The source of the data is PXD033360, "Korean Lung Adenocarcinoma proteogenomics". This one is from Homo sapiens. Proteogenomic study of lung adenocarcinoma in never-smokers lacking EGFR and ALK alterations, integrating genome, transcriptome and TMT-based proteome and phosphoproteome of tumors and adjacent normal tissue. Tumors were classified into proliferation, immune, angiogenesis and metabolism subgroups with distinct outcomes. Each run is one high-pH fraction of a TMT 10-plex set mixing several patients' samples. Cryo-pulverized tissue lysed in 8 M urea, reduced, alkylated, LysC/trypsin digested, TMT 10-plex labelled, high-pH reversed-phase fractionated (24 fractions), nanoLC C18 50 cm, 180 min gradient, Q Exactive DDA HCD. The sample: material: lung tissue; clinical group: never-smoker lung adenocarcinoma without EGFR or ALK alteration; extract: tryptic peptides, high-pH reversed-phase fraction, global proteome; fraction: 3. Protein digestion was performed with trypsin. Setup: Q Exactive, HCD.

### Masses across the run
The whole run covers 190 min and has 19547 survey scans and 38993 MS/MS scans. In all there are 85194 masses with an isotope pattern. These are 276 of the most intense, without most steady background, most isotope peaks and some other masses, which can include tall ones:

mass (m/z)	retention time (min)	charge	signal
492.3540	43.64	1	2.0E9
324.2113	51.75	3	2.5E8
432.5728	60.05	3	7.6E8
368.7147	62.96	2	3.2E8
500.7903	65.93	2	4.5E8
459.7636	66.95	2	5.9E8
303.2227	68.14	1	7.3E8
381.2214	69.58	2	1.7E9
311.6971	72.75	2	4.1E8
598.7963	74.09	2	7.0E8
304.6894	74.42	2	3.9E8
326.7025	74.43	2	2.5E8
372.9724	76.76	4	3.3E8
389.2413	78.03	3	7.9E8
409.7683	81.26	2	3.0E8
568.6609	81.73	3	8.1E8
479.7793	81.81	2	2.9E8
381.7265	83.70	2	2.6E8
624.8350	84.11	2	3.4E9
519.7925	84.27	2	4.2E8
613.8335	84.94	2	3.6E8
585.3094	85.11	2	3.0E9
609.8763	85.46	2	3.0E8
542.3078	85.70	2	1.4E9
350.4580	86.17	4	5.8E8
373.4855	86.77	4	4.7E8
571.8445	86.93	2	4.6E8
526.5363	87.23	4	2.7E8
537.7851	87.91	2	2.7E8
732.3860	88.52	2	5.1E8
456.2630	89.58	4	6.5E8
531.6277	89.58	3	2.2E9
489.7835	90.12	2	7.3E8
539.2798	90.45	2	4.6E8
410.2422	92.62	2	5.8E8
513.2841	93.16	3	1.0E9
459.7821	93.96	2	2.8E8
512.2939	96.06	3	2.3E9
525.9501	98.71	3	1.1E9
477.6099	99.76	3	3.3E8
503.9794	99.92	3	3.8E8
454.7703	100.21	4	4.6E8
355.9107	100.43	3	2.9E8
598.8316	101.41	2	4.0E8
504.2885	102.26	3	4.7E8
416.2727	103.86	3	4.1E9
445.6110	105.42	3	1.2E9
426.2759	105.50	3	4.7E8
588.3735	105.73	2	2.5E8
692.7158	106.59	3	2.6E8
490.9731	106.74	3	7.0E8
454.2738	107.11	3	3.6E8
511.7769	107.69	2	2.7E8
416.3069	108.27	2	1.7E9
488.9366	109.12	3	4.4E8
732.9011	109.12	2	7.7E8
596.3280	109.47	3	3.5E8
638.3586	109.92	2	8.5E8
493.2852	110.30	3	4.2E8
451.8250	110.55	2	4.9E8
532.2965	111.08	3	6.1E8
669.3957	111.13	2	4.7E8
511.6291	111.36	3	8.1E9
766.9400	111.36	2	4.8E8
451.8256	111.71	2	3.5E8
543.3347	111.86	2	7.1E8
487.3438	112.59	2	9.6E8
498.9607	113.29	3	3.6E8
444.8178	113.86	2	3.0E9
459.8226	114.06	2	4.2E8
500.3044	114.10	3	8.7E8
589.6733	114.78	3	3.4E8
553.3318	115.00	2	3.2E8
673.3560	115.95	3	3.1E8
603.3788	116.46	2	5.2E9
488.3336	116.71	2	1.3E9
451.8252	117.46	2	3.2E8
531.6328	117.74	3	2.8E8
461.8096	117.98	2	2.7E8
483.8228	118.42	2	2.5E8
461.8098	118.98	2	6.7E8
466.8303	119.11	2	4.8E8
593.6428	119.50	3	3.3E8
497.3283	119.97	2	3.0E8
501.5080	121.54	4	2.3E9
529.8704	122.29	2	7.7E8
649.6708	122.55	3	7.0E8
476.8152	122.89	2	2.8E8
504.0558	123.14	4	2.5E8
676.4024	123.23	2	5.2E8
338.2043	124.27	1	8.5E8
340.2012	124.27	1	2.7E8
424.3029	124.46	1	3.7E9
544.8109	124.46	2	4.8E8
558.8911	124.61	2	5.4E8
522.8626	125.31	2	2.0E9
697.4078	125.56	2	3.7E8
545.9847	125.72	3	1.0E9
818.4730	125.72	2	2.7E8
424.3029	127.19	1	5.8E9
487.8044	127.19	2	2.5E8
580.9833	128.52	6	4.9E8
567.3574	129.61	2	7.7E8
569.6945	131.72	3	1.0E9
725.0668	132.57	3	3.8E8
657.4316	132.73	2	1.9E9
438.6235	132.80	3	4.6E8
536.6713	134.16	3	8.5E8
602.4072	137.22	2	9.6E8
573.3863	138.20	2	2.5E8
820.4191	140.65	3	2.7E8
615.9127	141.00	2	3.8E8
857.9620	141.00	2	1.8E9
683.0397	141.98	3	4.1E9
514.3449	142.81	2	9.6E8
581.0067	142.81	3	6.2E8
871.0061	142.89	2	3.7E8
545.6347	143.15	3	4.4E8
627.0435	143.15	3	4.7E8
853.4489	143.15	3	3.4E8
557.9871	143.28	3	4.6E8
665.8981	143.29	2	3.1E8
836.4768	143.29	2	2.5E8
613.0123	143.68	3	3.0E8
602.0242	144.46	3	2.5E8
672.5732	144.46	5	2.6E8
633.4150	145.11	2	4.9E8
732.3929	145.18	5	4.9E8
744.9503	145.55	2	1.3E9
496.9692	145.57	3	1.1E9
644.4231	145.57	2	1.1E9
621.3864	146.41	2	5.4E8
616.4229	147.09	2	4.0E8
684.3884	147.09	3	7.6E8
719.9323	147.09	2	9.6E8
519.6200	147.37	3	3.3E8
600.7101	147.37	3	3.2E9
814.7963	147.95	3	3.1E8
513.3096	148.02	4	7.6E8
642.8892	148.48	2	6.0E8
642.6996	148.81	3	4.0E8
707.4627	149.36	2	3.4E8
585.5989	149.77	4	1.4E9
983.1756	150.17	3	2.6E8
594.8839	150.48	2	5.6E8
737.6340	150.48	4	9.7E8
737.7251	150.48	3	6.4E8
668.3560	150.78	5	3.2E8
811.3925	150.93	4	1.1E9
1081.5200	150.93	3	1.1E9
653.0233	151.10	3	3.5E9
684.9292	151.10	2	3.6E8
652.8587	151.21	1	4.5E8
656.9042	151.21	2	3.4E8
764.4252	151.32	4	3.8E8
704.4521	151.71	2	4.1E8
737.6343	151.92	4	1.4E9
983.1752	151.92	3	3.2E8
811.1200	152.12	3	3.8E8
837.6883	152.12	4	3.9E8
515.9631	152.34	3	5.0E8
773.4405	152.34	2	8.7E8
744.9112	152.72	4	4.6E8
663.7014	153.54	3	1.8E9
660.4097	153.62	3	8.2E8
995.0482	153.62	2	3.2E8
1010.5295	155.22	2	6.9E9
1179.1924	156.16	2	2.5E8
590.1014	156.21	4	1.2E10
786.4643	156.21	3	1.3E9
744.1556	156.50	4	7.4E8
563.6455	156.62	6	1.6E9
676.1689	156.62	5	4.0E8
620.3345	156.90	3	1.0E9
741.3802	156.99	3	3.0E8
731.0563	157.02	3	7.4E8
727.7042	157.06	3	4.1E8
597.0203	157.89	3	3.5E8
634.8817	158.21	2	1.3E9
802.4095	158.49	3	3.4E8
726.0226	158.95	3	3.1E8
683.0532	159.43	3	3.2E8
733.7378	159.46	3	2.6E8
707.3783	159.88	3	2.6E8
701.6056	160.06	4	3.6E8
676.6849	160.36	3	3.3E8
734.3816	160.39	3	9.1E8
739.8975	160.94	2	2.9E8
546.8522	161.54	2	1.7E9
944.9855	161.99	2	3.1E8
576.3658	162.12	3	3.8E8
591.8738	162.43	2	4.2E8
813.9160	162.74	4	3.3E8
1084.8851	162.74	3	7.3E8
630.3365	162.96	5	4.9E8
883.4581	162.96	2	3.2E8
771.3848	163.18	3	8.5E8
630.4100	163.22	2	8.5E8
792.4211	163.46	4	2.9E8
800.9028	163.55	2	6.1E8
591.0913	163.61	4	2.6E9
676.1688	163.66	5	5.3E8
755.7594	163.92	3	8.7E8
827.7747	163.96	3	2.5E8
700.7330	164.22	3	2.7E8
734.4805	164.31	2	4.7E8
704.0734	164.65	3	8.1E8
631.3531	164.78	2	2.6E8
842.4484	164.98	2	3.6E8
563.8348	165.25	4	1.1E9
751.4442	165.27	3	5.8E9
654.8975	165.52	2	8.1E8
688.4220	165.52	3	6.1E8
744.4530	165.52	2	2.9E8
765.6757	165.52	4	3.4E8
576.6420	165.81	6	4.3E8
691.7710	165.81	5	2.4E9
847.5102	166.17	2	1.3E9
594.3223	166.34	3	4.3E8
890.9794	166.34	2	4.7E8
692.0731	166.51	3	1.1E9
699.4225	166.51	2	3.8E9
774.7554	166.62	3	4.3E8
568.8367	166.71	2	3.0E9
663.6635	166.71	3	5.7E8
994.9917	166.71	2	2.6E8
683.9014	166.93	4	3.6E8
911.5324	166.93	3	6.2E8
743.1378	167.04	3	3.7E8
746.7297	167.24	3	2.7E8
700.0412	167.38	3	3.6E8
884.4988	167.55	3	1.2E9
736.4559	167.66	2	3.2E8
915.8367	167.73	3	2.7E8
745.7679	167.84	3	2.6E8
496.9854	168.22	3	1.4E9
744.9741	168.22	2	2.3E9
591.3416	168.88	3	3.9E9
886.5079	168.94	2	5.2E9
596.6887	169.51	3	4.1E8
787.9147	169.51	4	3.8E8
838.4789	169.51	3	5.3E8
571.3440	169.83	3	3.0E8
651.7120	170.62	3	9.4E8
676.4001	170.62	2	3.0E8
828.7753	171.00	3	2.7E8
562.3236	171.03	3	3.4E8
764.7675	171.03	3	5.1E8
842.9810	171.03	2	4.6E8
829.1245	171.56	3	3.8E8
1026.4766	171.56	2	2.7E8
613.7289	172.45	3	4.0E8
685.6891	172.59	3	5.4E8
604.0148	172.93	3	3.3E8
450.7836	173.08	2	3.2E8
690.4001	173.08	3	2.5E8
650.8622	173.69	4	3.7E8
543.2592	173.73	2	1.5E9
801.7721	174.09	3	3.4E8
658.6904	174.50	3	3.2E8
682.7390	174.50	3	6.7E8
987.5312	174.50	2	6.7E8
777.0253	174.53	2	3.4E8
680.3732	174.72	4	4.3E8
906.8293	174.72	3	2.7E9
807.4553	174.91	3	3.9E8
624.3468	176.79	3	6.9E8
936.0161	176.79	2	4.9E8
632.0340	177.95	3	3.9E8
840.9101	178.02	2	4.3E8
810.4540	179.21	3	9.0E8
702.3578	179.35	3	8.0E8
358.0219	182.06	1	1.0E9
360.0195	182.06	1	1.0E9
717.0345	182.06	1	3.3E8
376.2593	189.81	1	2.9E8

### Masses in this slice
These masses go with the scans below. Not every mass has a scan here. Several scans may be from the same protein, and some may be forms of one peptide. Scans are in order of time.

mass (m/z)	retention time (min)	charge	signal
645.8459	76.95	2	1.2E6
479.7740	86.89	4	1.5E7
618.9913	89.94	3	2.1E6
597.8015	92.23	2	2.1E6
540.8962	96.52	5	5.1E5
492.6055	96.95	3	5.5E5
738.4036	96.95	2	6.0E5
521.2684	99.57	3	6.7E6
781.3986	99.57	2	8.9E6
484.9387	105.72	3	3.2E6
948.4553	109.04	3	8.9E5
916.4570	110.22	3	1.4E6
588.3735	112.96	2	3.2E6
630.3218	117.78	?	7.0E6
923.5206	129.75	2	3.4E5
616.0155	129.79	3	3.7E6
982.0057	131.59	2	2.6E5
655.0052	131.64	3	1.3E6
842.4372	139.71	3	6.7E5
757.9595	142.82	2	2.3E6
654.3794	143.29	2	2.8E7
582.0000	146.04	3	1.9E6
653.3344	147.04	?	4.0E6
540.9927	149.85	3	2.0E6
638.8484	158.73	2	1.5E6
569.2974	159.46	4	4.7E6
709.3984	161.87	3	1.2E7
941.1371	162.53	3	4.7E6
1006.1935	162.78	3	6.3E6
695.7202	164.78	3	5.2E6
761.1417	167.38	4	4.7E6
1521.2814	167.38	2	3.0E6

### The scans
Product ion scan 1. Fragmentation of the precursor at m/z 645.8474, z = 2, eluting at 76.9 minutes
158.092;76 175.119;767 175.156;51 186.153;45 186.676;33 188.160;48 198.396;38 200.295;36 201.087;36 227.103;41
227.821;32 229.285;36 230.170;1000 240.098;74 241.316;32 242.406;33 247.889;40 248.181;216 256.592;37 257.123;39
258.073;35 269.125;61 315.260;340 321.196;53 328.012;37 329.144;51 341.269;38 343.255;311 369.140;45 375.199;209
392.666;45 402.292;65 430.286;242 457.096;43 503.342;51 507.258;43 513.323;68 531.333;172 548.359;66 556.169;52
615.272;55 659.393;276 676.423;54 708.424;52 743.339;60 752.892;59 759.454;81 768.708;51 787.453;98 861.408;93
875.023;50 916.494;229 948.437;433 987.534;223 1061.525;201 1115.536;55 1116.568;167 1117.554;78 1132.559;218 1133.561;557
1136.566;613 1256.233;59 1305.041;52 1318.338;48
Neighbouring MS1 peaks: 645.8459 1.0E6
Assigned peaks:
mz,ion
175.12,y1 +R
375.20,y3 +AE
861.41,y7
948.44,y8 +S
343.26,b1 +[TMT6plex]-L
430.29,b2 +S
531.33,b3 +T
659.39,b4 +Q
787.45,b5 +Q
916.49,b6 +E
987.53,b7 +A
1116.57,b8 +E
158.09,y1-17
615.27,y5-17
743.34,y6-17
513.32,b3-18
315.26,a1
402.29,a2
503.34,a3
759.45,a5
201.09,internal-EA
257.12,internal-QQ
329.14,internal-QEA
230.17,whole tag
Shortlist:
#1 [TMT6plex]-LSTQQEAER - confident

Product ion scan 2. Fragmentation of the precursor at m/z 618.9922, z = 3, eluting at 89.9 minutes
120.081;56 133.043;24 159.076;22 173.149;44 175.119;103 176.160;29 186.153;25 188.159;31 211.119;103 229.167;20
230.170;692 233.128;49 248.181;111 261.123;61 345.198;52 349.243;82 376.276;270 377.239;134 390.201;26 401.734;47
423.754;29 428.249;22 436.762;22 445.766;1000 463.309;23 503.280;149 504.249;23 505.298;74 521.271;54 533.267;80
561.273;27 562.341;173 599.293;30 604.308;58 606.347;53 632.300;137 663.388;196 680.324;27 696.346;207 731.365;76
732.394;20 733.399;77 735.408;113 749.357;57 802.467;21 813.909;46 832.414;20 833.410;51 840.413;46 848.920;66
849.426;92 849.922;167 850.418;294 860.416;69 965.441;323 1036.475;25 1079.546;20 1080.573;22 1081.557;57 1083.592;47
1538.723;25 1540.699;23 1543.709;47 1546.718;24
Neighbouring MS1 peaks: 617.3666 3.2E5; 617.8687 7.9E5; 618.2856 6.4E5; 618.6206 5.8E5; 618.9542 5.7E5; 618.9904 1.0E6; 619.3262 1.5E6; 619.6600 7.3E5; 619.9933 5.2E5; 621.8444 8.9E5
Assigned peaks:
mz,ion
376.28,y1 +K[TMT6plex]
562.34,y3 +GE
663.39,y4 +T
445.77,y6^2 +AR
503.28,y7^2 +D
377.24,b1 +[TMT6plex]-F
505.30,b2 +Q
606.35,b3 +T
850.42,b5 +ED
965.44,b6 +D
1036.48,b7 +A
802.47,y5-17
401.73,y5-17^2
436.76,y6-18^2
349.24,a1
159.08,internal-TG
120.08,imm(F)
230.17,whole tag
Shortlist:
#1 [TMT6plex]-FQTEDDARTGEK[TMT6plex] - confident

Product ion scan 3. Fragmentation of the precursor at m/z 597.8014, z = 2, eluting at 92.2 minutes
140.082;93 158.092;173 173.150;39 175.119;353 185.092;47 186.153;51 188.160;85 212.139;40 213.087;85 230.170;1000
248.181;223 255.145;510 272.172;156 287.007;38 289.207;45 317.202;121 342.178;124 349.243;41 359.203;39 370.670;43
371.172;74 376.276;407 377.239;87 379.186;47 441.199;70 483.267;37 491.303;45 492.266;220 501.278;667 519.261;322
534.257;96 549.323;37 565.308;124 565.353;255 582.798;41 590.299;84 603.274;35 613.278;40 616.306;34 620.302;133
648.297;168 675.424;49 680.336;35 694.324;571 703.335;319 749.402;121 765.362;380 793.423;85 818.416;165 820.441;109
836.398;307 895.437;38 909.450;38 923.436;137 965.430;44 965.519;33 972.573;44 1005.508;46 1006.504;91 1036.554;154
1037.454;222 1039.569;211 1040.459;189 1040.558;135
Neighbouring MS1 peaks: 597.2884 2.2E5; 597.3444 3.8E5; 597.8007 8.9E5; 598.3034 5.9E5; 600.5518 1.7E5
Assigned peaks:
mz,ion
175.12,y1 +R
272.17,y2 +P
359.20,y3 +S
501.28,y5 +AA
616.31,y6 +D
703.34,y7 +S
377.24,b1 +[TMT6plex]-F
492.27,b2 +D
694.32,b4 +SD
765.36,b5 +A
836.40,b6 +A
923.44,b7 +S
158.09,y1-17
255.15,y2-17
342.18,y3-17
483.27,y5-18
349.24,a1
895.44,a7
185.09,internal-SP
230.17,whole tag
Shortlist:
#1 [TMT6plex]-FDSDAASPR - confident

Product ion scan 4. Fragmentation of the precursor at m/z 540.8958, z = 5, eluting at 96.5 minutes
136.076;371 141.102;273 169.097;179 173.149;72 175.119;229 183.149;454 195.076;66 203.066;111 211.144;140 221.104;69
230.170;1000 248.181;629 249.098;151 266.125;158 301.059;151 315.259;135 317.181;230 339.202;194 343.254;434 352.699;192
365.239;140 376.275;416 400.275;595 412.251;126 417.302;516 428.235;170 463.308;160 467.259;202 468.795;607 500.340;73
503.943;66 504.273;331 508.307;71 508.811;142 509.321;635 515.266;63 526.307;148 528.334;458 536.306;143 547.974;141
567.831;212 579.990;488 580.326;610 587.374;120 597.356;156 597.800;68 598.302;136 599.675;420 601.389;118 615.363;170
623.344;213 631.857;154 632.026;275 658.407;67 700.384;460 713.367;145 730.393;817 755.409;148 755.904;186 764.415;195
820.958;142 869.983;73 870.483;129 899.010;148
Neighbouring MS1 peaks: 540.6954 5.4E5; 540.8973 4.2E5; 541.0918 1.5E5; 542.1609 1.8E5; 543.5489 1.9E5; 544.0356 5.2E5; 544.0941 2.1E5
Assigned peaks:
mz,ion
175.12,y1 +R
412.25,y4^2 +YQK[TMT6plex]
468.80,y5^2 +I
526.31,y6^2 +D
343.25,b1 +[TMT6plex]-L
400.28,b2 +G
528.33,b3 +Q
615.36,b4 +S
730.39,b5 +D
597.36,b4-18
713.37,b5-17
315.26,a1
500.34,a3
587.37,a4
339.20,internal-PLQ
136.08,imm(Y)
230.17,whole tag
Shortlist:
#1 [TMT6plex]-LGQSDPAPLQHQM[Oxidation]DIYQK[TMT6plex]R selected as M+1 - likely
#2 [TMT6plex]-LGQSDP[Oxidation]APLQHQMDIYQK[TMT6plex]R selected as M+1 - unlikely
#3 [TMT6plex]-LGQSDPAP[Oxidation]LQHQMDIYQK[TMT6plex]R selected as M+1 - unlikely

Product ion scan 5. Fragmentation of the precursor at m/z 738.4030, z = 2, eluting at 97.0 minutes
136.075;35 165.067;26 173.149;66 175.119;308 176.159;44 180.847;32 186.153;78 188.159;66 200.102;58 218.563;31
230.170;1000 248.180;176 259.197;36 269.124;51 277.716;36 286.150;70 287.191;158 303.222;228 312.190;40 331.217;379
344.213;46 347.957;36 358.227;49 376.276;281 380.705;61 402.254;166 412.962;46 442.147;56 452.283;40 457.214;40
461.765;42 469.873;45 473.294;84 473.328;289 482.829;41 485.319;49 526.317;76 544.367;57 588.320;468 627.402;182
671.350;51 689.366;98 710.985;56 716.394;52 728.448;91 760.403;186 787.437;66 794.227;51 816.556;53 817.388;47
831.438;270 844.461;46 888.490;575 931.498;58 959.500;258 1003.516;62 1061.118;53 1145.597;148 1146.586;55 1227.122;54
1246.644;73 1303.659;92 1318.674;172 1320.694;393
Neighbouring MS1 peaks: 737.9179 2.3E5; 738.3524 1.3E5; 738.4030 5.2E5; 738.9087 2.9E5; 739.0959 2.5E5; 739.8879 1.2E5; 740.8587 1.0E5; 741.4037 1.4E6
Assigned peaks:
mz,ion
175.12,y1 +R
787.44,y7
888.49,y8 +T
1003.52,y9 +D
1145.60,y11 +AA
331.22,b1 +[TMT6plex]-T
402.25,b2 +A
473.29,b3 +A
588.32,b4 +D
689.37,b5 +T
760.40,b6 +A
831.44,b7 +A
959.50,b8 +Q
286.15,y2-17
671.35,b5-18
303.22,a1
931.50,a8
200.10,internal-AQ
230.17,whole tag
Shortlist:
#1 [TMT6plex]-TAADTAAQITQR - confident

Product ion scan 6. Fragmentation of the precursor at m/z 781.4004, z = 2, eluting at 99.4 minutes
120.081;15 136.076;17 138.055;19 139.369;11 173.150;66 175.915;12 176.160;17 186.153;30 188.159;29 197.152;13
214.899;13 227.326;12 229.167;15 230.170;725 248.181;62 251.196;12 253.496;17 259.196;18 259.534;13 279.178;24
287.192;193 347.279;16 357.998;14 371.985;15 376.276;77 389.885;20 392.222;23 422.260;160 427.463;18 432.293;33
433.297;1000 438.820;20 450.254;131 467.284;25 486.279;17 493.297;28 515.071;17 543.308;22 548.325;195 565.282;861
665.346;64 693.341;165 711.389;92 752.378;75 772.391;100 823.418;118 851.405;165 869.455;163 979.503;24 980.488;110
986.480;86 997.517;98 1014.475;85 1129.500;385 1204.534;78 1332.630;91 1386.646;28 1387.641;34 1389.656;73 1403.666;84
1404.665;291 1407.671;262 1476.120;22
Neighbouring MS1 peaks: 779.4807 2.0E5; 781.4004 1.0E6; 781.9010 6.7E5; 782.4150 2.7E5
Assigned peaks:
mz,ion
376.28,y1 +K[TMT6plex]
433.30,y2 +G
548.33,y3 +D
711.39,y4 +Y
869.46,y6 +SA
997.52,y7 +Q
287.19,b1 +[TMT6plex]-G
450.25,b2 +Y
565.28,b3 +D
693.34,b4 +Q
851.41,b6 +SA
1014.48,b7 +Y
1129.50,b8 +D
979.50,y7-18
980.49,y7-17
259.20,a1
422.26,a2
665.35,a4
823.42,a6
986.48,a7
772.39,precursor-18^2
136.08,imm(Y)
230.17,whole tag
Shortlist:
#1 [TMT6plex]-GYDQSAYDGK[TMT6plex] - confident

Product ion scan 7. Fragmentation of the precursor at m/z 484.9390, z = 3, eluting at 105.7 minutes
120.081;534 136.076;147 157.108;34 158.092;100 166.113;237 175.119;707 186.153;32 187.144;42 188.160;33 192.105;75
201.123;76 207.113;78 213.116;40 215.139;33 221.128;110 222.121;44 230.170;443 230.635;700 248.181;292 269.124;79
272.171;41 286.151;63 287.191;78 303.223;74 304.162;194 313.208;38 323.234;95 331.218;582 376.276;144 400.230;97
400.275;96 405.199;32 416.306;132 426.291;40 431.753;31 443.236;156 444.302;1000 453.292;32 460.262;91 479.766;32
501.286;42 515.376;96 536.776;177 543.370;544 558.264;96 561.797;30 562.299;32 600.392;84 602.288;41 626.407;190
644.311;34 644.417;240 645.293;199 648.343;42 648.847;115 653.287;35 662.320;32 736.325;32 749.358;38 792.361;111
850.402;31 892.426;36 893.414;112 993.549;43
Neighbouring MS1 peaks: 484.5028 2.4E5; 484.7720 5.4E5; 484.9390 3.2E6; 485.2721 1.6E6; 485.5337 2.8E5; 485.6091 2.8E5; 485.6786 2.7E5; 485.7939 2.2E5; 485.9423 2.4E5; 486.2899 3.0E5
Assigned peaks:
mz,ion
175.12,y1 +R
166.11,y2^2 +R
460.26,y3 +E
230.64,y3^2
662.32,y5 +SD
405.20,y6^2 +F
561.80,y9^2 +LVT
331.22,b1 +[TMT6plex]-T
444.30,b2 +L
543.37,b3 +V
644.42,b4 +T
993.55,b7 +FSD
157.11,y1-18
158.09,y1-17
313.21,y2-18
443.24,y3-17
222.12,y3-17^2
558.26,y4-17
644.31,y5-18
645.29,y5-17
792.36,y6-17
892.43,y7-18
893.41,y7-17
426.29,b2-18
626.41,b4-18
303.22,a1
416.31,a2
515.38,a3
201.12,internal-VT
286.15,internal-ER
120.08,imm(F)
230.17,whole tag
562.30,y9^2 M+1
Shortlist:
#1 [TMT6plex]-TLVTFSDERR - confident

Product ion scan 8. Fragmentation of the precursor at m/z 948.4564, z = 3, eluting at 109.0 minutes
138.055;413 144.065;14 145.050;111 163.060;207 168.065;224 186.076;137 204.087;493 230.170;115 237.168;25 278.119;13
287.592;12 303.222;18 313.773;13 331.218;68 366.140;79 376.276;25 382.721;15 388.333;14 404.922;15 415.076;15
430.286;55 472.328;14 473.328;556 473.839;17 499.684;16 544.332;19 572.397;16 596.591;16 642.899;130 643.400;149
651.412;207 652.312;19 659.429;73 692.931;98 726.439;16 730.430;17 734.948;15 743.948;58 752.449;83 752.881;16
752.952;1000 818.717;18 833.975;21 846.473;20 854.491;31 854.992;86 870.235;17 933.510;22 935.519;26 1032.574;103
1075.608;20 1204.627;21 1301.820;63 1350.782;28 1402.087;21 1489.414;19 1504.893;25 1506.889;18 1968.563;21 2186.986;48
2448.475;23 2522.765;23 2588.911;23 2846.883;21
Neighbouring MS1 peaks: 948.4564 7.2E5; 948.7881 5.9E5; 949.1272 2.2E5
Assigned peaks:
mz,ion
376.28,y1 +K[TMT6plex]
473.33,y2 +P
237.17,y2^2
572.40,y3 +V
659.43,y4 +S
331.22,b1 +[TMT6plex]-T
430.29,b2 +V
544.33,b3 +N
643.40,b4 +V
730.43,b5 +S
303.22,a1
138.06,HexNAc fragment
144.07,HexNAc fragment
168.07,HexNAc-2H2O
186.08,HexNAc-H2O
204.09,HexNAc
366.14,HexHexNAc
651.41,Y0^2
752.95,Y1^2
854.49,Y2^2
935.52,Y3^2
1301.82,Y0
1504.89,Y1
230.17,whole tag
854.99,Y2^2 M+1
Shortlist:
#1 [TMT6plex]-TVN[Glycan:HexNAc2Hex7]VSVPK[TMT6plex] selected as M+1 - probable

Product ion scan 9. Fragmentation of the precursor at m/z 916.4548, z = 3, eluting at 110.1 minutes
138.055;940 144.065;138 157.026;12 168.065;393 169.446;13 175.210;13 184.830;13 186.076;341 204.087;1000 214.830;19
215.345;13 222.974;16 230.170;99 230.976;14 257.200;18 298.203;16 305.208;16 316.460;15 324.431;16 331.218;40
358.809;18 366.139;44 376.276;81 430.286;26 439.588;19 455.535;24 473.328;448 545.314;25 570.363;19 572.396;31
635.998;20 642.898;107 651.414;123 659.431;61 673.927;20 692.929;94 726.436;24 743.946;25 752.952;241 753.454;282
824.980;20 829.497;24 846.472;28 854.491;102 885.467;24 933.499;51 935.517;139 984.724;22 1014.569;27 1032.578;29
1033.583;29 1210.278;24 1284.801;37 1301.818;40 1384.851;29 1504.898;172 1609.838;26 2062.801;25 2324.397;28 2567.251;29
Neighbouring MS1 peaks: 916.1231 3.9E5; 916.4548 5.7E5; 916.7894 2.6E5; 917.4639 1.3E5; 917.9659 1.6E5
Assigned peaks:
mz,ion
376.28,y1 +K[TMT6plex]
473.33,y2 +P
572.40,y3 +V
659.43,y4 +S
331.22,b1 +[TMT6plex]-T
430.29,b2 +V
829.50,b6
138.06,HexNAc fragment
144.07,HexNAc fragment
168.07,HexNAc-2H2O
186.08,HexNAc-H2O
204.09,HexNAc
366.14,HexHexNAc
651.41,Y0^2
752.95,Y1^2
854.49,Y2^2
935.52,Y3^2
1301.82,Y0
1504.90,Y1
230.17,whole tag
753.45,Y1^2 M+1
Shortlist:
#1 [TMT6plex]-TVNVSVPK[TMT6plex] plus an N-glycan near 1445 Da; its composition is open, taking the precursor as the M+1 isotope peak - probable

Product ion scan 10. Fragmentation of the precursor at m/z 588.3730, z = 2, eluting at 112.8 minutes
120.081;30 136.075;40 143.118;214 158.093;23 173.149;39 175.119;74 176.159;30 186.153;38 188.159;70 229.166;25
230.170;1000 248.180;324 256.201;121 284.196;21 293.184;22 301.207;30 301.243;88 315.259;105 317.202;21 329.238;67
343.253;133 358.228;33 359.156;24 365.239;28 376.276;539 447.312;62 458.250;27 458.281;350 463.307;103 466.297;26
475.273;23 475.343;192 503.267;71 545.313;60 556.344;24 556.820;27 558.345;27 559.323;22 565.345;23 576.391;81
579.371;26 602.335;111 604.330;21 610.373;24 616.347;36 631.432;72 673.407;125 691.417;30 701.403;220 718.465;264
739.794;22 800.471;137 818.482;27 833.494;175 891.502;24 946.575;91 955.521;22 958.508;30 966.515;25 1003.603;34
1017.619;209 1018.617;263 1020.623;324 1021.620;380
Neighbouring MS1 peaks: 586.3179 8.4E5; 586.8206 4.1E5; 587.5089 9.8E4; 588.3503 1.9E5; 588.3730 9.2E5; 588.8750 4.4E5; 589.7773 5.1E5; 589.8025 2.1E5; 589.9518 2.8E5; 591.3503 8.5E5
Assigned peaks:
mz,ion
376.28,y1 +K[TMT6plex]
475.34,y2 +V
631.43,y4 +GV
718.47,y5 +S
833.49,y6 +D
343.25,b1 +[TMT6plex]-L
458.28,b2 +D
545.31,b3 +S
602.34,b4 +G
701.40,b5 +V
800.47,b6 +V
315.26,a1
673.41,a5
579.37,precursor-18^2
359.16,internal-DSGV
230.17,whole tag
Shortlist:
#1 [TMT6plex]-LDSGVVK[TMT6plex] - confident

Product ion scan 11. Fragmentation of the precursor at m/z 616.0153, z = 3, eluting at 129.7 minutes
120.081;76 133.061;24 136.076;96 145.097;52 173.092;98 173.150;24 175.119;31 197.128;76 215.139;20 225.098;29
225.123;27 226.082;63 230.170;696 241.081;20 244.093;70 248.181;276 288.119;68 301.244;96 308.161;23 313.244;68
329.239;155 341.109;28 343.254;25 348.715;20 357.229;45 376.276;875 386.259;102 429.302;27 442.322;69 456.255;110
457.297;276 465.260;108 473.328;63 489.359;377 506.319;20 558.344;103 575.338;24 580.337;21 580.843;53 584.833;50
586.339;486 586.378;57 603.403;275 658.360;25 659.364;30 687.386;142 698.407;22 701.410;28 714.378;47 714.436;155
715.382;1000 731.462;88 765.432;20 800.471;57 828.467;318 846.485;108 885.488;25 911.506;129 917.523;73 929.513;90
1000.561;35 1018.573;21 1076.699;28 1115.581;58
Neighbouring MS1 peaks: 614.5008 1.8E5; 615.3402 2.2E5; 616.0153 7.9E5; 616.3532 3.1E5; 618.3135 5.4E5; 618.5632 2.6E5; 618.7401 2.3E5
Assigned peaks:
mz,ion
376.28,y1 +K[TMT6plex]
489.36,y2 +L
603.40,y3 +N
731.46,y4 +Q
846.49,y5 +D
917.52,y6 +A
1018.57,y7 +T
329.24,b1 +[TMT6plex]-V
386.26,b2 +G
457.30,b3 +A
586.34,b4 +E
715.38,b5 +E
828.47,b6 +L
929.51,b7 +T
1115.58,b9 +AD
586.38,y3-17
714.44,y4-17
911.51,b7-18
301.24,a1
429.30,a3
558.34,a4
687.39,a5
800.47,a6
145.10,internal-TA-28
173.09,internal-TA
197.13,internal-LT-18
215.14,internal-LT
244.09,internal-DQ
288.12,internal-TAD
230.17,whole tag
Shortlist:
#1 [TMT6plex]-VGAEELTADQNLK[TMT6plex] - confident

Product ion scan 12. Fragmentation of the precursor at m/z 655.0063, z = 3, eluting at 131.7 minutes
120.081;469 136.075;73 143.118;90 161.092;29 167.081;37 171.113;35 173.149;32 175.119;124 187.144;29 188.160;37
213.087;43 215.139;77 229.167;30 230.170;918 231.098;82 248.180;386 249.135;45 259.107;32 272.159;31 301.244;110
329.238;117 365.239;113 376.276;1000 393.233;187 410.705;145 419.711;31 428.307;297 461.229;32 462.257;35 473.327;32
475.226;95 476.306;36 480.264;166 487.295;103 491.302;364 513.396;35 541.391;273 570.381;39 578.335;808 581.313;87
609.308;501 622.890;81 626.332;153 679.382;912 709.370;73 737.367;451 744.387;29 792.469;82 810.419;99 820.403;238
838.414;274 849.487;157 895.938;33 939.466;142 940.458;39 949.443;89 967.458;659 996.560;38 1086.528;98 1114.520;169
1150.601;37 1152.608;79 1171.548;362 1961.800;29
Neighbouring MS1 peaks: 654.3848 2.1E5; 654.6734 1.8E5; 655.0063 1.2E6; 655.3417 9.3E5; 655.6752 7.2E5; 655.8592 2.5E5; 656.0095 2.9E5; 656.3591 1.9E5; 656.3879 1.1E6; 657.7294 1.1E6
Assigned peaks:
mz,ion
376.28,y1 +K[TMT6plex]
491.30,y2 +D
578.34,y3 +S
679.38,y4 +T
792.47,y5 +I
849.49,y6 +G
996.56,y7 +F
393.23,b1 +[TMT6plex]-Y
480.26,b2 +S
609.31,b3 +E
737.37,b4 +Q
838.41,b5 +T
967.46,b6 +E
1114.52,b7 +F
1171.55,b8 +G
462.26,b2-18
820.40,b5-18
949.44,b6-18
365.24,a1
581.31,a3
709.37,a4
810.42,a5
939.47,a6
1086.53,a7
143.12,internal-GI-28
171.11,internal-GI
187.14,internal-IT-28
213.09,internal-TE-18
215.14,internal-IT
231.10,internal-TE
272.16,internal-GIT
120.08,imm(F)
136.08,imm(Y)
230.17,whole tag
Shortlist:
#1 [TMT6plex]-YSEQTEFGITSDK[TMT6plex] - confident

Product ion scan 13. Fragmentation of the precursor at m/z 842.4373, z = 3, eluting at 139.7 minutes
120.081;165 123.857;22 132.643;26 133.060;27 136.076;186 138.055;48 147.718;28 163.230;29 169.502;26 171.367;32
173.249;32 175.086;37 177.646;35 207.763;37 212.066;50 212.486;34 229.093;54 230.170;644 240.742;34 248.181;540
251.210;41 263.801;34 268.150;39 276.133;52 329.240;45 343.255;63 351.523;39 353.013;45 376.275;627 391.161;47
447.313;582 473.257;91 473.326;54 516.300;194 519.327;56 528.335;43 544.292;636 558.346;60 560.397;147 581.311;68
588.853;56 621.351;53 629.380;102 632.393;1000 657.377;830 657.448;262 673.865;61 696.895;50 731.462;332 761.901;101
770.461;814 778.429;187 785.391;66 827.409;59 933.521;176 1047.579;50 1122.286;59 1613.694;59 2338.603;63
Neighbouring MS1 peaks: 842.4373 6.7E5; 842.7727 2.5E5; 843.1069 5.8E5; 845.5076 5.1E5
Assigned peaks:
mz,ion
376.28,y1 +K[TMT6plex]
447.31,y2 +A
632.39,y4 +GQ
731.46,y5 +V
473.26,b2 +[TMT6plex]-EN
544.29,b3 +A
657.38,b4 +I
770.46,b5 +I
933.52,b6 +Y
558.35,y3-17
516.30,a3
629.38,a4
229.09,internal-NN
276.13,internal-FQ
391.16,internal-DFQ
120.08,imm(F)
136.08,imm(Y)
230.17,whole tag
Shortlist:
#1 [TMT6plex]-ENAIIYNNNEDFQVGQAK[TMT6plex] - confident

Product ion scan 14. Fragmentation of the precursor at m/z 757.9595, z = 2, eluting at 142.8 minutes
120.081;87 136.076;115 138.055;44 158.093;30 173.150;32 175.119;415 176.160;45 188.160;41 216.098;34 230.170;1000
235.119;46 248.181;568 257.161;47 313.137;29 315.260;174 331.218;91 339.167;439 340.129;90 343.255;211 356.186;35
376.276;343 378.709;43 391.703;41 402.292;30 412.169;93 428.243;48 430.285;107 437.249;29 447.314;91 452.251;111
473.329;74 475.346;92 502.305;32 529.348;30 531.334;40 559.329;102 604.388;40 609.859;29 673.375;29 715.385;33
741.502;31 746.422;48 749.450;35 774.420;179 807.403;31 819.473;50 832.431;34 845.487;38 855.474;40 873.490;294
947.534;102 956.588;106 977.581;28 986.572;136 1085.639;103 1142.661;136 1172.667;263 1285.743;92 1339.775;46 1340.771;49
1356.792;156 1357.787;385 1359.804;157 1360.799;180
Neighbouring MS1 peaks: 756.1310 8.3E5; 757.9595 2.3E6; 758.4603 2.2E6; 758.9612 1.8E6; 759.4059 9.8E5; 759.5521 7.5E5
Assigned peaks:
mz,ion
175.12,y1 +R
529.35,y5
741.50,y7 +VI
956.59,y9 +NT
1172.67,y11 +SE
343.26,b1 +[TMT6plex]-L
430.29,b2 +S
559.33,b3 +E
673.38,b4 +N
774.42,b5 +T
873.49,b6 +V
986.57,b7 +I
1085.64,b8 +V
1142.66,b9 +G
158.09,y1-17
257.16,y2-17
855.47,b6-18
315.26,a1
402.29,a2
531.33,a3
746.42,a5
749.45,precursor-17^2
230.17,whole tag
Shortlist:
#1 [TMT6plex]-LSENTVIVGVVR - confident

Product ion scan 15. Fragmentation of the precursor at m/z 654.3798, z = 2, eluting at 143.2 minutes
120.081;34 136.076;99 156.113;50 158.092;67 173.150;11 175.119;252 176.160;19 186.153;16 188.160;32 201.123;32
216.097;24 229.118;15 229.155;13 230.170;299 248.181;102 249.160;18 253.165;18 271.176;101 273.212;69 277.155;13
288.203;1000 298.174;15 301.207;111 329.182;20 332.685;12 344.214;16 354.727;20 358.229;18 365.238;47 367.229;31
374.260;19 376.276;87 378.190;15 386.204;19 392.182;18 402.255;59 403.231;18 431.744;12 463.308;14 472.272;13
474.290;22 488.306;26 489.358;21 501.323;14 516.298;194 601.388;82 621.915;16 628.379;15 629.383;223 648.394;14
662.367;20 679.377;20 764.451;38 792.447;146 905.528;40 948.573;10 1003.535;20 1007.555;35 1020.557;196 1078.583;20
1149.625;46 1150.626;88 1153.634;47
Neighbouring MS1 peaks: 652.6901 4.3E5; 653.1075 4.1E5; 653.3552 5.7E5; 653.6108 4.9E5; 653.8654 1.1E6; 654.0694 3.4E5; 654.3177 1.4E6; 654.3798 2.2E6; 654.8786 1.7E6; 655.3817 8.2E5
Assigned peaks:
mz,ion
175.12,y1 +R
288.20,y2 +L
403.23,y3 +D
679.38,y5 +YL
1007.56,y8 +TNL
301.21,b1 +[TMT6plex]-A
402.26,b2 +T
516.30,b3 +N
629.38,b4 +L
792.45,b5 +Y
905.53,b6 +L
1020.56,b7 +D
158.09,y1-17
271.18,y2-17
386.20,y3-17
1003.54,b7-17
273.21,a1
374.26,a2
488.31,a3
601.39,a4
764.45,a5
201.12,internal-LD-28
216.10,internal-TN
229.12,internal-LD
249.16,internal-LY-28
277.16,internal-LY
329.18,internal-TNL
392.18,internal-YLD
136.08,imm(Y)
230.17,whole tag
Shortlist:
#1 [TMT6plex]-ATNLYLDLR - confident

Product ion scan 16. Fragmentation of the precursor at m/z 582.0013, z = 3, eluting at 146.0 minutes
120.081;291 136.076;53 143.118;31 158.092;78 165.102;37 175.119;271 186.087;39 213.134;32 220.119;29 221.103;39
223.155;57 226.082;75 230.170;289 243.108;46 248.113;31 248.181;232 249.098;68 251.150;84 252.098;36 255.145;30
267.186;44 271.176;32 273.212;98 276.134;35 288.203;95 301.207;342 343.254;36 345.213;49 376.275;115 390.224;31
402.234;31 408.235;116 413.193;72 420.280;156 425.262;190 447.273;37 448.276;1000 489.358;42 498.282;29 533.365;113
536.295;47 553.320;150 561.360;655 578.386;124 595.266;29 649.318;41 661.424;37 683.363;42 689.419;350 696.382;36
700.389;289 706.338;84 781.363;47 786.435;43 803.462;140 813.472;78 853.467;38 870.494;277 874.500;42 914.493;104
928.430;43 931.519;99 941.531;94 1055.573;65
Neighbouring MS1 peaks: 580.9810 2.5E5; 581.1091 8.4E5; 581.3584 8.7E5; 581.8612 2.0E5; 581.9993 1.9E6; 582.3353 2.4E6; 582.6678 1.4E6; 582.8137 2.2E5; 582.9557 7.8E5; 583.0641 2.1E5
Assigned peaks:
mz,ion
175.12,y1 +R
288.20,y2 +L
425.26,y3 +H
213.13,y3^2
553.32,y4 +Q
700.39,y5 +F
813.47,y6 +L
870.49,y7 +G
941.53,y8 +A
1055.57,y9 +N
301.21,b1 +[TMT6plex]-A
448.28,b2 +F
561.36,b3 +I
689.42,b4 +Q
803.46,b5 +N
874.50,b6 +A
931.52,b7 +G
158.09,y1-17
271.18,y2-17
408.24,y3-17
536.30,y4-17
683.36,y5-17
853.47,y7-17
786.44,b5-17
914.49,b7-17
273.21,a1
420.28,a2
533.37,a3
661.42,a4
186.09,internal-NA
223.16,internal-HL-28
243.11,internal-QN
251.15,internal-HL
276.13,internal-FQ
413.19,internal-FQH
120.08,imm(F)
230.17,whole tag
Shortlist:
#1 [TMT6plex]-AFIQNAGLFQHLR - confident

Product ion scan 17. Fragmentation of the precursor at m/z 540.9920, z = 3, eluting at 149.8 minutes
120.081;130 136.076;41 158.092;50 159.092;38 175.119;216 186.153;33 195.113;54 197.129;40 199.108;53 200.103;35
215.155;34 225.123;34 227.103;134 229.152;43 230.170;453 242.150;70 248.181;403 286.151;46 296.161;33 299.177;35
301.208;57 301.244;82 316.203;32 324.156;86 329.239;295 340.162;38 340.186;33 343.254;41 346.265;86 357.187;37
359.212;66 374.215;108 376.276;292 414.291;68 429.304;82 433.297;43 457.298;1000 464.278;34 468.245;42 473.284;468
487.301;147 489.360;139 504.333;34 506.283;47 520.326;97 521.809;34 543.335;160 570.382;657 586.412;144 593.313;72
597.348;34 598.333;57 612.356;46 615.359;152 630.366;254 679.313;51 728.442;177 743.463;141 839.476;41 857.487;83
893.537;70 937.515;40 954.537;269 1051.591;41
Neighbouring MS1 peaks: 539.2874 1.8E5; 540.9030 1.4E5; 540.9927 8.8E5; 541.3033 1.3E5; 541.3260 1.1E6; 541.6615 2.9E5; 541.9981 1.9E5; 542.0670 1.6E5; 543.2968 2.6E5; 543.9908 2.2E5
Assigned peaks:
mz,ion
175.12,y1 +R
374.22,y3 +AQ
487.30,y4 +L
615.36,y5 +Q
728.44,y6 +I
857.49,y7 +E
954.54,y8 +P
1051.59,y9 +P
329.24,b1 +[TMT6plex]-V
457.30,b2 +Q
570.38,b3 +L
893.54,b6 +PPE
158.09,y1-17
286.15,y2-17
357.19,y3-17
598.33,y5-17
839.48,y7-18
937.52,y8-17
301.24,a1
429.30,a2
195.11,internal-PP
199.11,internal-PE-28
200.10,internal-AQ
227.10,internal-PE
242.15,internal-QL
324.16,internal-PPE
340.19,internal-PEI
468.25,internal-PEIQ
230.17,whole tag
Shortlist:
#1 [TMT6plex]-VQLPPEIQLAQR - confident

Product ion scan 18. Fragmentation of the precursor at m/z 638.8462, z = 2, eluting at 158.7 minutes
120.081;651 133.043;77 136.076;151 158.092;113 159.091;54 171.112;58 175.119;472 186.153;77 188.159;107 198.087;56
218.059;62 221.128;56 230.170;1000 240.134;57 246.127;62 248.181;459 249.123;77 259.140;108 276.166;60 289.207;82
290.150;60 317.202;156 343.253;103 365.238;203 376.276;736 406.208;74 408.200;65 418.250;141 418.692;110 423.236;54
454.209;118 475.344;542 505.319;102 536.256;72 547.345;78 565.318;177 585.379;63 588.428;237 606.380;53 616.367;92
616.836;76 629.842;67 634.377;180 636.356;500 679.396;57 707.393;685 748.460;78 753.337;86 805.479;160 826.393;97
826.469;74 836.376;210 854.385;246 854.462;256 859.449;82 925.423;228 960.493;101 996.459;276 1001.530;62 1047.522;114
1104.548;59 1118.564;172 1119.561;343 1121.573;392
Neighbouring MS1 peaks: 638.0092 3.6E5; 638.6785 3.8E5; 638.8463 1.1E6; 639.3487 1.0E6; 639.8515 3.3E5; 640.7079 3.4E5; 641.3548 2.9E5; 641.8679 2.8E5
Assigned peaks:
mz,ion
175.12,y1 +R
276.17,y2 +T
423.24,y3 +F
859.45,y7
960.49,y8 +T
317.20,b1 +[TMT6plex]-S
418.25,b2 +T
565.32,b3 +F
636.36,b4 +A
707.39,b5 +A
854.46,b6 +F
1001.53,b7 +F
158.09,y1-17
259.14,y2-17
406.21,y3-17
289.21,a1
679.40,a5
826.47,a6
629.84,precursor-18^2
290.15,internal-FAA
120.08,imm(F)
230.17,whole tag
Shortlist:
#1 [TMT6plex]-STFAAFFTR - confident

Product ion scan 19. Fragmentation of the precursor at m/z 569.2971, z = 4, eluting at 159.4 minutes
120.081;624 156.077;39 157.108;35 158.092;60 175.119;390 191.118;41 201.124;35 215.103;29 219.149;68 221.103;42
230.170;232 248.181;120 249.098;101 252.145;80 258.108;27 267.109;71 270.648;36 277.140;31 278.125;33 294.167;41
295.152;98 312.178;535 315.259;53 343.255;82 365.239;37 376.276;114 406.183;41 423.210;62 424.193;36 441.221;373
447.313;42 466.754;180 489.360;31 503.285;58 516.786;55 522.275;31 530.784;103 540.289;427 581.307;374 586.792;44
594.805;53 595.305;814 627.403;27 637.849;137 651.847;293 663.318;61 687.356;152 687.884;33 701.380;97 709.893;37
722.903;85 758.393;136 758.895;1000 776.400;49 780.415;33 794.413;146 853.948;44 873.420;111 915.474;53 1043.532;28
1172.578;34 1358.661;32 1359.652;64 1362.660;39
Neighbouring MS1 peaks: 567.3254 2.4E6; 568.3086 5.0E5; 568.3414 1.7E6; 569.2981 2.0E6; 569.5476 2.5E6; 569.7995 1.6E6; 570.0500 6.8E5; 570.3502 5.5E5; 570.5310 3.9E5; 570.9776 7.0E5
Assigned peaks:
mz,ion
175.12,y1 +R
312.18,y2 +H
441.22,y3 +E
540.29,y4 +V
270.65,y4^2
687.36,y5 +F
758.39,y6 +A
873.42,y7 +D
343.26,b1 +[TMT6plex]-L
503.29,b2 +C[Carbamidomethyl]
663.32,b3 +C[Carbamidomethyl]
776.40,b4 +L
466.75,b5^2 +R
530.78,b6^2 +Q
595.31,b7^2 +E
651.85,b8^2 +L
701.38,b9^2 +V
758.90,b10^2 +D
794.41,b11^2 +A
157.11,y1-18
158.09,y1-17
294.17,y2-18
295.15,y2-17
423.21,y3-18
424.19,y3-17
522.28,y4-18
915.47,b5-17
1043.53,b6-17
1172.58,b7-17
586.79,b7-17^2
315.26,a1
215.10,internal-VD
249.10,internal-EH-18
258.11,internal-QE
267.11,internal-EH
120.08,imm(F)
230.17,whole tag
Shortlist:
#1 [TMT6plex]-LC[Carbamidomethyl]C[Carbamidomethyl]LRQELVDAFVEHR - confident

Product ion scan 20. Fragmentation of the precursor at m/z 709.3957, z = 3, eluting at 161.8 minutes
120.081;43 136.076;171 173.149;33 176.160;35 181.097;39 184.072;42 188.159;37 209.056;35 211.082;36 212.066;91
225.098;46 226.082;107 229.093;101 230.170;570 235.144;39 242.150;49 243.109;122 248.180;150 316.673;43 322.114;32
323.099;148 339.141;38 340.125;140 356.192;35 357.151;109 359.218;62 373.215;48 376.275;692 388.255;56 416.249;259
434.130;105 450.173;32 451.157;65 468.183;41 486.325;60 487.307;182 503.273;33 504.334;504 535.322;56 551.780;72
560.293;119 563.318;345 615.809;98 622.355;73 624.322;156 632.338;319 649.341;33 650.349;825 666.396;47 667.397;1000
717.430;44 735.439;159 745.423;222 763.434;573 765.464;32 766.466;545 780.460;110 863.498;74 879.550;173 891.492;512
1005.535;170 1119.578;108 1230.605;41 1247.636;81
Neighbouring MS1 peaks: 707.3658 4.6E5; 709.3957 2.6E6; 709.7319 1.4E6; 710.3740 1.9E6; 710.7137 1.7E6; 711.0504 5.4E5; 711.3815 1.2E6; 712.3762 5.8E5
Assigned peaks:
mz,ion
376.28,y1 +K[TMT6plex]
504.33,y2 +Q
667.40,y3 +Y
766.47,y4 +V
879.55,y5 +L
416.25,b1 +[TMT6plex]-W
563.32,b2 +F
650.35,b3 +S
763.43,b4 +I
891.49,b5 +Q
1005.54,b6 +N
1119.58,b7 +N
1247.64,b8 +Q
486.33,y2-18
487.31,y2-17
632.34,b3-18
745.42,b4-18
1230.61,b8-17
388.26,a1
535.32,a2
622.36,a3
735.44,a4
863.50,a5
229.09,internal-NN
242.15,internal-IQ
243.11,internal-QN
356.19,internal-IQN
357.15,internal-QNN
120.08,imm(F)
136.08,imm(Y)
230.17,whole tag
Shortlist:
#1 [TMT6plex]-WFSIQNNQLVYQK[TMT6plex] - confident

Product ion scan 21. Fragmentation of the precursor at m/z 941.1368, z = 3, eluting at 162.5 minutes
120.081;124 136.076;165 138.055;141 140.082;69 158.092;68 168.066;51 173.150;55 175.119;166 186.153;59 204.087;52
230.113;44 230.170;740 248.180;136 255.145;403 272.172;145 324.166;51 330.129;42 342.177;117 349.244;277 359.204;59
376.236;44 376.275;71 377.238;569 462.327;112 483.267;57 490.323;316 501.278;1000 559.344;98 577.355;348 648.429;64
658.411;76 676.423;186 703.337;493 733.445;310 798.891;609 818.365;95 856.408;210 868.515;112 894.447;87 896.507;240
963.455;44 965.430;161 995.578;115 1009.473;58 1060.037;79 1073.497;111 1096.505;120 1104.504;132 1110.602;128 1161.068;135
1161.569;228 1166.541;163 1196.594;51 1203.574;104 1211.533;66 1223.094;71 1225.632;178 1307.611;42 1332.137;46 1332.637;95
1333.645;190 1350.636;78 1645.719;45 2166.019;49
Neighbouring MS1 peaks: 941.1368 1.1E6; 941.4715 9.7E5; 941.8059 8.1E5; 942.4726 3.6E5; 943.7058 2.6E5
Against scan 3, the neutral mass is about 1626.80 Da heavier. Recurring here: that scan's b1, y1, y2, y3, y5 and y7.
Assigned peaks:
mz,ion
175.12,y1 +R
272.17,y2 +P
359.20,y3 +S
501.28,y5 +AA
703.34,y7 +SD
818.37,y8 +D
965.43,y9 +F
798.89,y14^2
856.41,y15^2 +D
963.46,y17^2 +VD
1073.50,y19^2 +GY
1166.54,y21^2 +SV
1223.09,y22^2 +I
377.24,b1 +[TMT6plex]-F
490.32,b2 +I
577.36,b3 +S
676.42,b4 +V
733.45,b5 +G
896.51,b6 +Y
995.58,b7 +V
1110.60,b8 +D
1225.63,b9 +D
1060.04,b16^2
1161.07,b18^2 +SD
1196.59,b19^2 +A
158.09,y1-17
255.15,y2-17
342.18,y3-17
483.27,y5-18
1104.50,y10-17
1203.57,y11-17
1350.64,y12-17
559.34,b3-18
658.41,b4-18
349.24,a1
462.33,a2
648.43,a4
868.52,a6
230.11,internal-TQ
330.13,internal-VDD
120.08,imm(F)
136.08,imm(Y)
230.17,whole tag
1161.57,b18^2 M+1
Shortlist:
#1 [TMT6plex]-FISVGYVDDTQFVRFDSDAASPR - confident

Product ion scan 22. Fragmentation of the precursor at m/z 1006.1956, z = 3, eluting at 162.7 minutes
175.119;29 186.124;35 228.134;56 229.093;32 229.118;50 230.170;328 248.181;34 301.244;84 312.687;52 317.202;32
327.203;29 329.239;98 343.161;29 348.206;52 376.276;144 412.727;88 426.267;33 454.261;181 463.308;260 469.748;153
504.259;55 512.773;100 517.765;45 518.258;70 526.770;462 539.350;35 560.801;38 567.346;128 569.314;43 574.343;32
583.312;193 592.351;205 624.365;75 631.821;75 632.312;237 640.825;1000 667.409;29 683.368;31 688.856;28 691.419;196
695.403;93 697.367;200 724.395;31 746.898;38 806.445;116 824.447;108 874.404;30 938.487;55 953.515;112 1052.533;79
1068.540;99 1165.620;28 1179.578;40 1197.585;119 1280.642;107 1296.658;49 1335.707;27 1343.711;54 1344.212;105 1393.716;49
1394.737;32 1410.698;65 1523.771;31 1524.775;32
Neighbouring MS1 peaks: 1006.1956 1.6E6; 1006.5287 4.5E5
Assigned peaks:
mz,ion
376.28,y1 +K[TMT6plex]
463.31,y2 +S
592.35,y3 +E
691.42,y4 +V
806.45,y5 +D
953.52,y6 +F
1068.54,y7 +D
1197.59,y8 +E
1296.66,y9 +V
1410.70,y10 +N
1523.77,y11 +L
317.20,b1 +[TMT6plex]-S
454.26,b2 +H
567.35,b3 +L
624.37,b4 +G
312.69,b4^2
695.40,b5 +A
348.21,b5^2
824.45,b6 +E
412.73,b6^2
938.49,b7 +N
469.75,b7^2
1052.53,b8 +N
526.77,b8^2
1165.62,b9 +I
583.31,b9^2
1280.64,b10 +D
640.83,b10^2
1393.72,b11 +L
697.37,b11^2
746.90,b12^2 +V
574.34,y3-18
1179.58,y8-18
517.77,b8-18^2
518.26,b8-17^2
631.82,b10-18^2
632.31,b10-17^2
688.86,b11-17^2
426.27,a2
539.35,a3
667.41,a5
228.13,internal-NI
229.09,internal-NN
229.12,internal-ID
327.20,internal-VLN
343.16,internal-NID
230.17,whole tag
1524.78,y11 M+1
Shortlist:
#1 [TMT6plex]-SHLGAENNIDLVLNVEDFDVESK[TMT6plex] selected as M+1 - confident

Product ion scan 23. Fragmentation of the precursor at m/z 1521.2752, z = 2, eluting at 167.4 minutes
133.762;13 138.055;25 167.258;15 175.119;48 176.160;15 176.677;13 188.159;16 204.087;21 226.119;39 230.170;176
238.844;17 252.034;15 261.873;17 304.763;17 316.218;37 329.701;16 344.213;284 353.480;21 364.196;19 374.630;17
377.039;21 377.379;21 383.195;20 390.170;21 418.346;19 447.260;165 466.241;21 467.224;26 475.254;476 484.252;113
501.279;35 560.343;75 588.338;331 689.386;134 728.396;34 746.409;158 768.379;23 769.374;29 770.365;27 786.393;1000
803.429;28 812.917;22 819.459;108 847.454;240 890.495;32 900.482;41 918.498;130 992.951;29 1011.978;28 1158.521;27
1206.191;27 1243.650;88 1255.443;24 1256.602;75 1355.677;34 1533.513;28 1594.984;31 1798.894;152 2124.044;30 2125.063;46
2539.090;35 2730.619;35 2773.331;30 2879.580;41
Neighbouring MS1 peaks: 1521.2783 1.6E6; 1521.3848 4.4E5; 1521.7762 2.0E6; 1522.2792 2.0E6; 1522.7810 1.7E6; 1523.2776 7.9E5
Assigned peaks:
mz,ion
175.12,y1 +R
501.28,y4 +PQT
786.39,y7 +GPM
1256.60,y12
1355.68,y13 +V
1798.89,y17
2124.04,y20 +PLD
344.21,b1 +[TMT6plex]-N
475.25,b2 +M
588.34,b3 +I
689.39,b4 +T
746.41,b5 +G
847.45,b6 +T
918.50,b7 +A
1243.65,b10 +PLD
484.25,y4-17
768.38,y7-18
728.40,b5-18
900.48,b7-18
316.22,a1
447.26,a2
560.34,a3
819.46,a6
890.50,a7
226.12,internal-PQ
383.20,internal-PLDG
230.17,whole tag
2125.06,y20 M+1
Shortlist:
#1 [TMT6plex]-NMITGTAPLDGC[Carbamidomethyl]ILVVAANDGPMPQTR - confident

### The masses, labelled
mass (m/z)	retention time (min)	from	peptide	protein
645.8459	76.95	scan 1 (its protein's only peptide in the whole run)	[TMT6plex]-LSTQQEAER	HDAC5 (rests on one peptide)
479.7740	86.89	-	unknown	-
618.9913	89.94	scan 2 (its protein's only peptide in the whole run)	[TMT6plex]-FQTEDDARTGEK[TMT6plex]	SCRIB (rests on one peptide)
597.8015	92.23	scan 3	[TMT6plex]-FDSDAASPR	HLA-C (or a close relative)
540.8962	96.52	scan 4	[TMT6plex]-LGQSDPAPLQHQM[Oxidation]DIYQK[TMT6plex]R selected as M+1 (site uncertain)	TKT
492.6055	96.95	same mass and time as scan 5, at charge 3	[TMT6plex]-TAADTAAQITQR	HLA-C (or a close relative)
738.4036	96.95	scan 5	[TMT6plex]-TAADTAAQITQR	HLA-C (or a close relative)
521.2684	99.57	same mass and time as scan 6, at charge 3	[TMT6plex]-GYDQSAYDGK[TMT6plex]	HLA-C
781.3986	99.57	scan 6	[TMT6plex]-GYDQSAYDGK[TMT6plex]	HLA-C
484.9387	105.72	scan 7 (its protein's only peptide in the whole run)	[TMT6plex]-TLVTFSDERR	INSR (rests on one peptide)
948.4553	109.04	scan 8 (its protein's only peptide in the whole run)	[TMT6plex]-TVN[Glycan:HexNAc2Hex7]VSVPK[TMT6plex] selected as M+1	CLPTM1L (rests on one peptide)
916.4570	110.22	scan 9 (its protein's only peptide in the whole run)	[TMT6plex]-TVNVSVPK[TMT6plex] plus an N-glycan near 1445 Da; its composition is open, taking the precursor as the M+1 isotope peak	CLPTM1L (rests on one peptide)
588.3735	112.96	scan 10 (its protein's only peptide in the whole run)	[TMT6plex]-LDSGVVK[TMT6plex]	DCLK1 (or a close relative) (rests on one peptide)
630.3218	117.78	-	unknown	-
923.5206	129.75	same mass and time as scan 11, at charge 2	[TMT6plex]-VGAEELTADQNLK[TMT6plex]	RRP1
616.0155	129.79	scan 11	[TMT6plex]-VGAEELTADQNLK[TMT6plex]	RRP1
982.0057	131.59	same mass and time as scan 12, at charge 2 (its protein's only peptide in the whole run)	[TMT6plex]-YSEQTEFGITSDK[TMT6plex]	IKBKB (rests on one peptide)
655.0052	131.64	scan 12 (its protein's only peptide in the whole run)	[TMT6plex]-YSEQTEFGITSDK[TMT6plex]	IKBKB (rests on one peptide)
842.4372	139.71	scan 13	[TMT6plex]-ENAIIYNNNEDFQVGQAK[TMT6plex]	TKT
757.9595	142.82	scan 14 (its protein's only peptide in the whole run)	[TMT6plex]-LSENTVIVGVVR	PDE8A (rests on one peptide)
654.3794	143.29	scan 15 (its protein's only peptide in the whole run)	[TMT6plex]-ATNLYLDLR	EOGT (rests on one peptide)
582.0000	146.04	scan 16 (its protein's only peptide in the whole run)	[TMT6plex]-AFIQNAGLFQHLR	ZSCAN31 (rests on one peptide)
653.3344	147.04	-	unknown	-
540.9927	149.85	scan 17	[TMT6plex]-VQLPPEIQLAQR	RRP1
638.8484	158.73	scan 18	[TMT6plex]-STFAAFFTR	TKT
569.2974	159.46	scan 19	[TMT6plex]-LC[Carbamidomethyl]C[Carbamidomethyl]LRQELVDAFVEHR	CLUH
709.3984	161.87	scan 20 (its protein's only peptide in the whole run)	[TMT6plex]-WFSIQNNQLVYQK[TMT6plex]	ACAP2 (rests on one peptide)
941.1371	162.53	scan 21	[TMT6plex]-FISVGYVDDTQFVRFDSDAASPR	HLA-C (or a close relative)
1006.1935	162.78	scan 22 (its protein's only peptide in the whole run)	[TMT6plex]-SHLGAENNIDLVLNVEDFDVESK[TMT6plex] selected as M+1	CLPTM1L (rests on one peptide)
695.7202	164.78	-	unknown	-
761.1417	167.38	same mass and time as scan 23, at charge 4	[TMT6plex]-NMITGTAPLDGC[Carbamidomethyl]ILVVAANDGPMPQTR	TUFM
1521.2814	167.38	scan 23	[TMT6plex]-NMITGTAPLDGC[Carbamidomethyl]ILVVAANDGPMPQTR	TUFM

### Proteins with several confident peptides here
- Scans 3, 5, 6 and 21: 4 peptides of HLA class I histocompatibility antigen, C alpha chain (HLA-C, P10321). These scans cover residues 46-68, 136-145 and 158-169 of its 366 residues. 3 of the peptides could also come from a close relative.
- Scans 4, 13 and 18: 3 peptides of Transketolase (TKT, P29401). These scans cover residues 187-205, 387-395 and 476-493 of its 623 residues.
- Scans 8, 9 and 22: 2 peptides of Lipid scramblase CLPTM1L (CLPTM1L, Q96KA5). These scans cover residues 63-85 and 89-96 of its 538 residues.
- Scans 11 and 17: 2 peptides of Ribosomal RNA processing protein 1 homolog A (RRP1, P56182). These scans cover residues 5-16 and 180-192 of its 461 residues.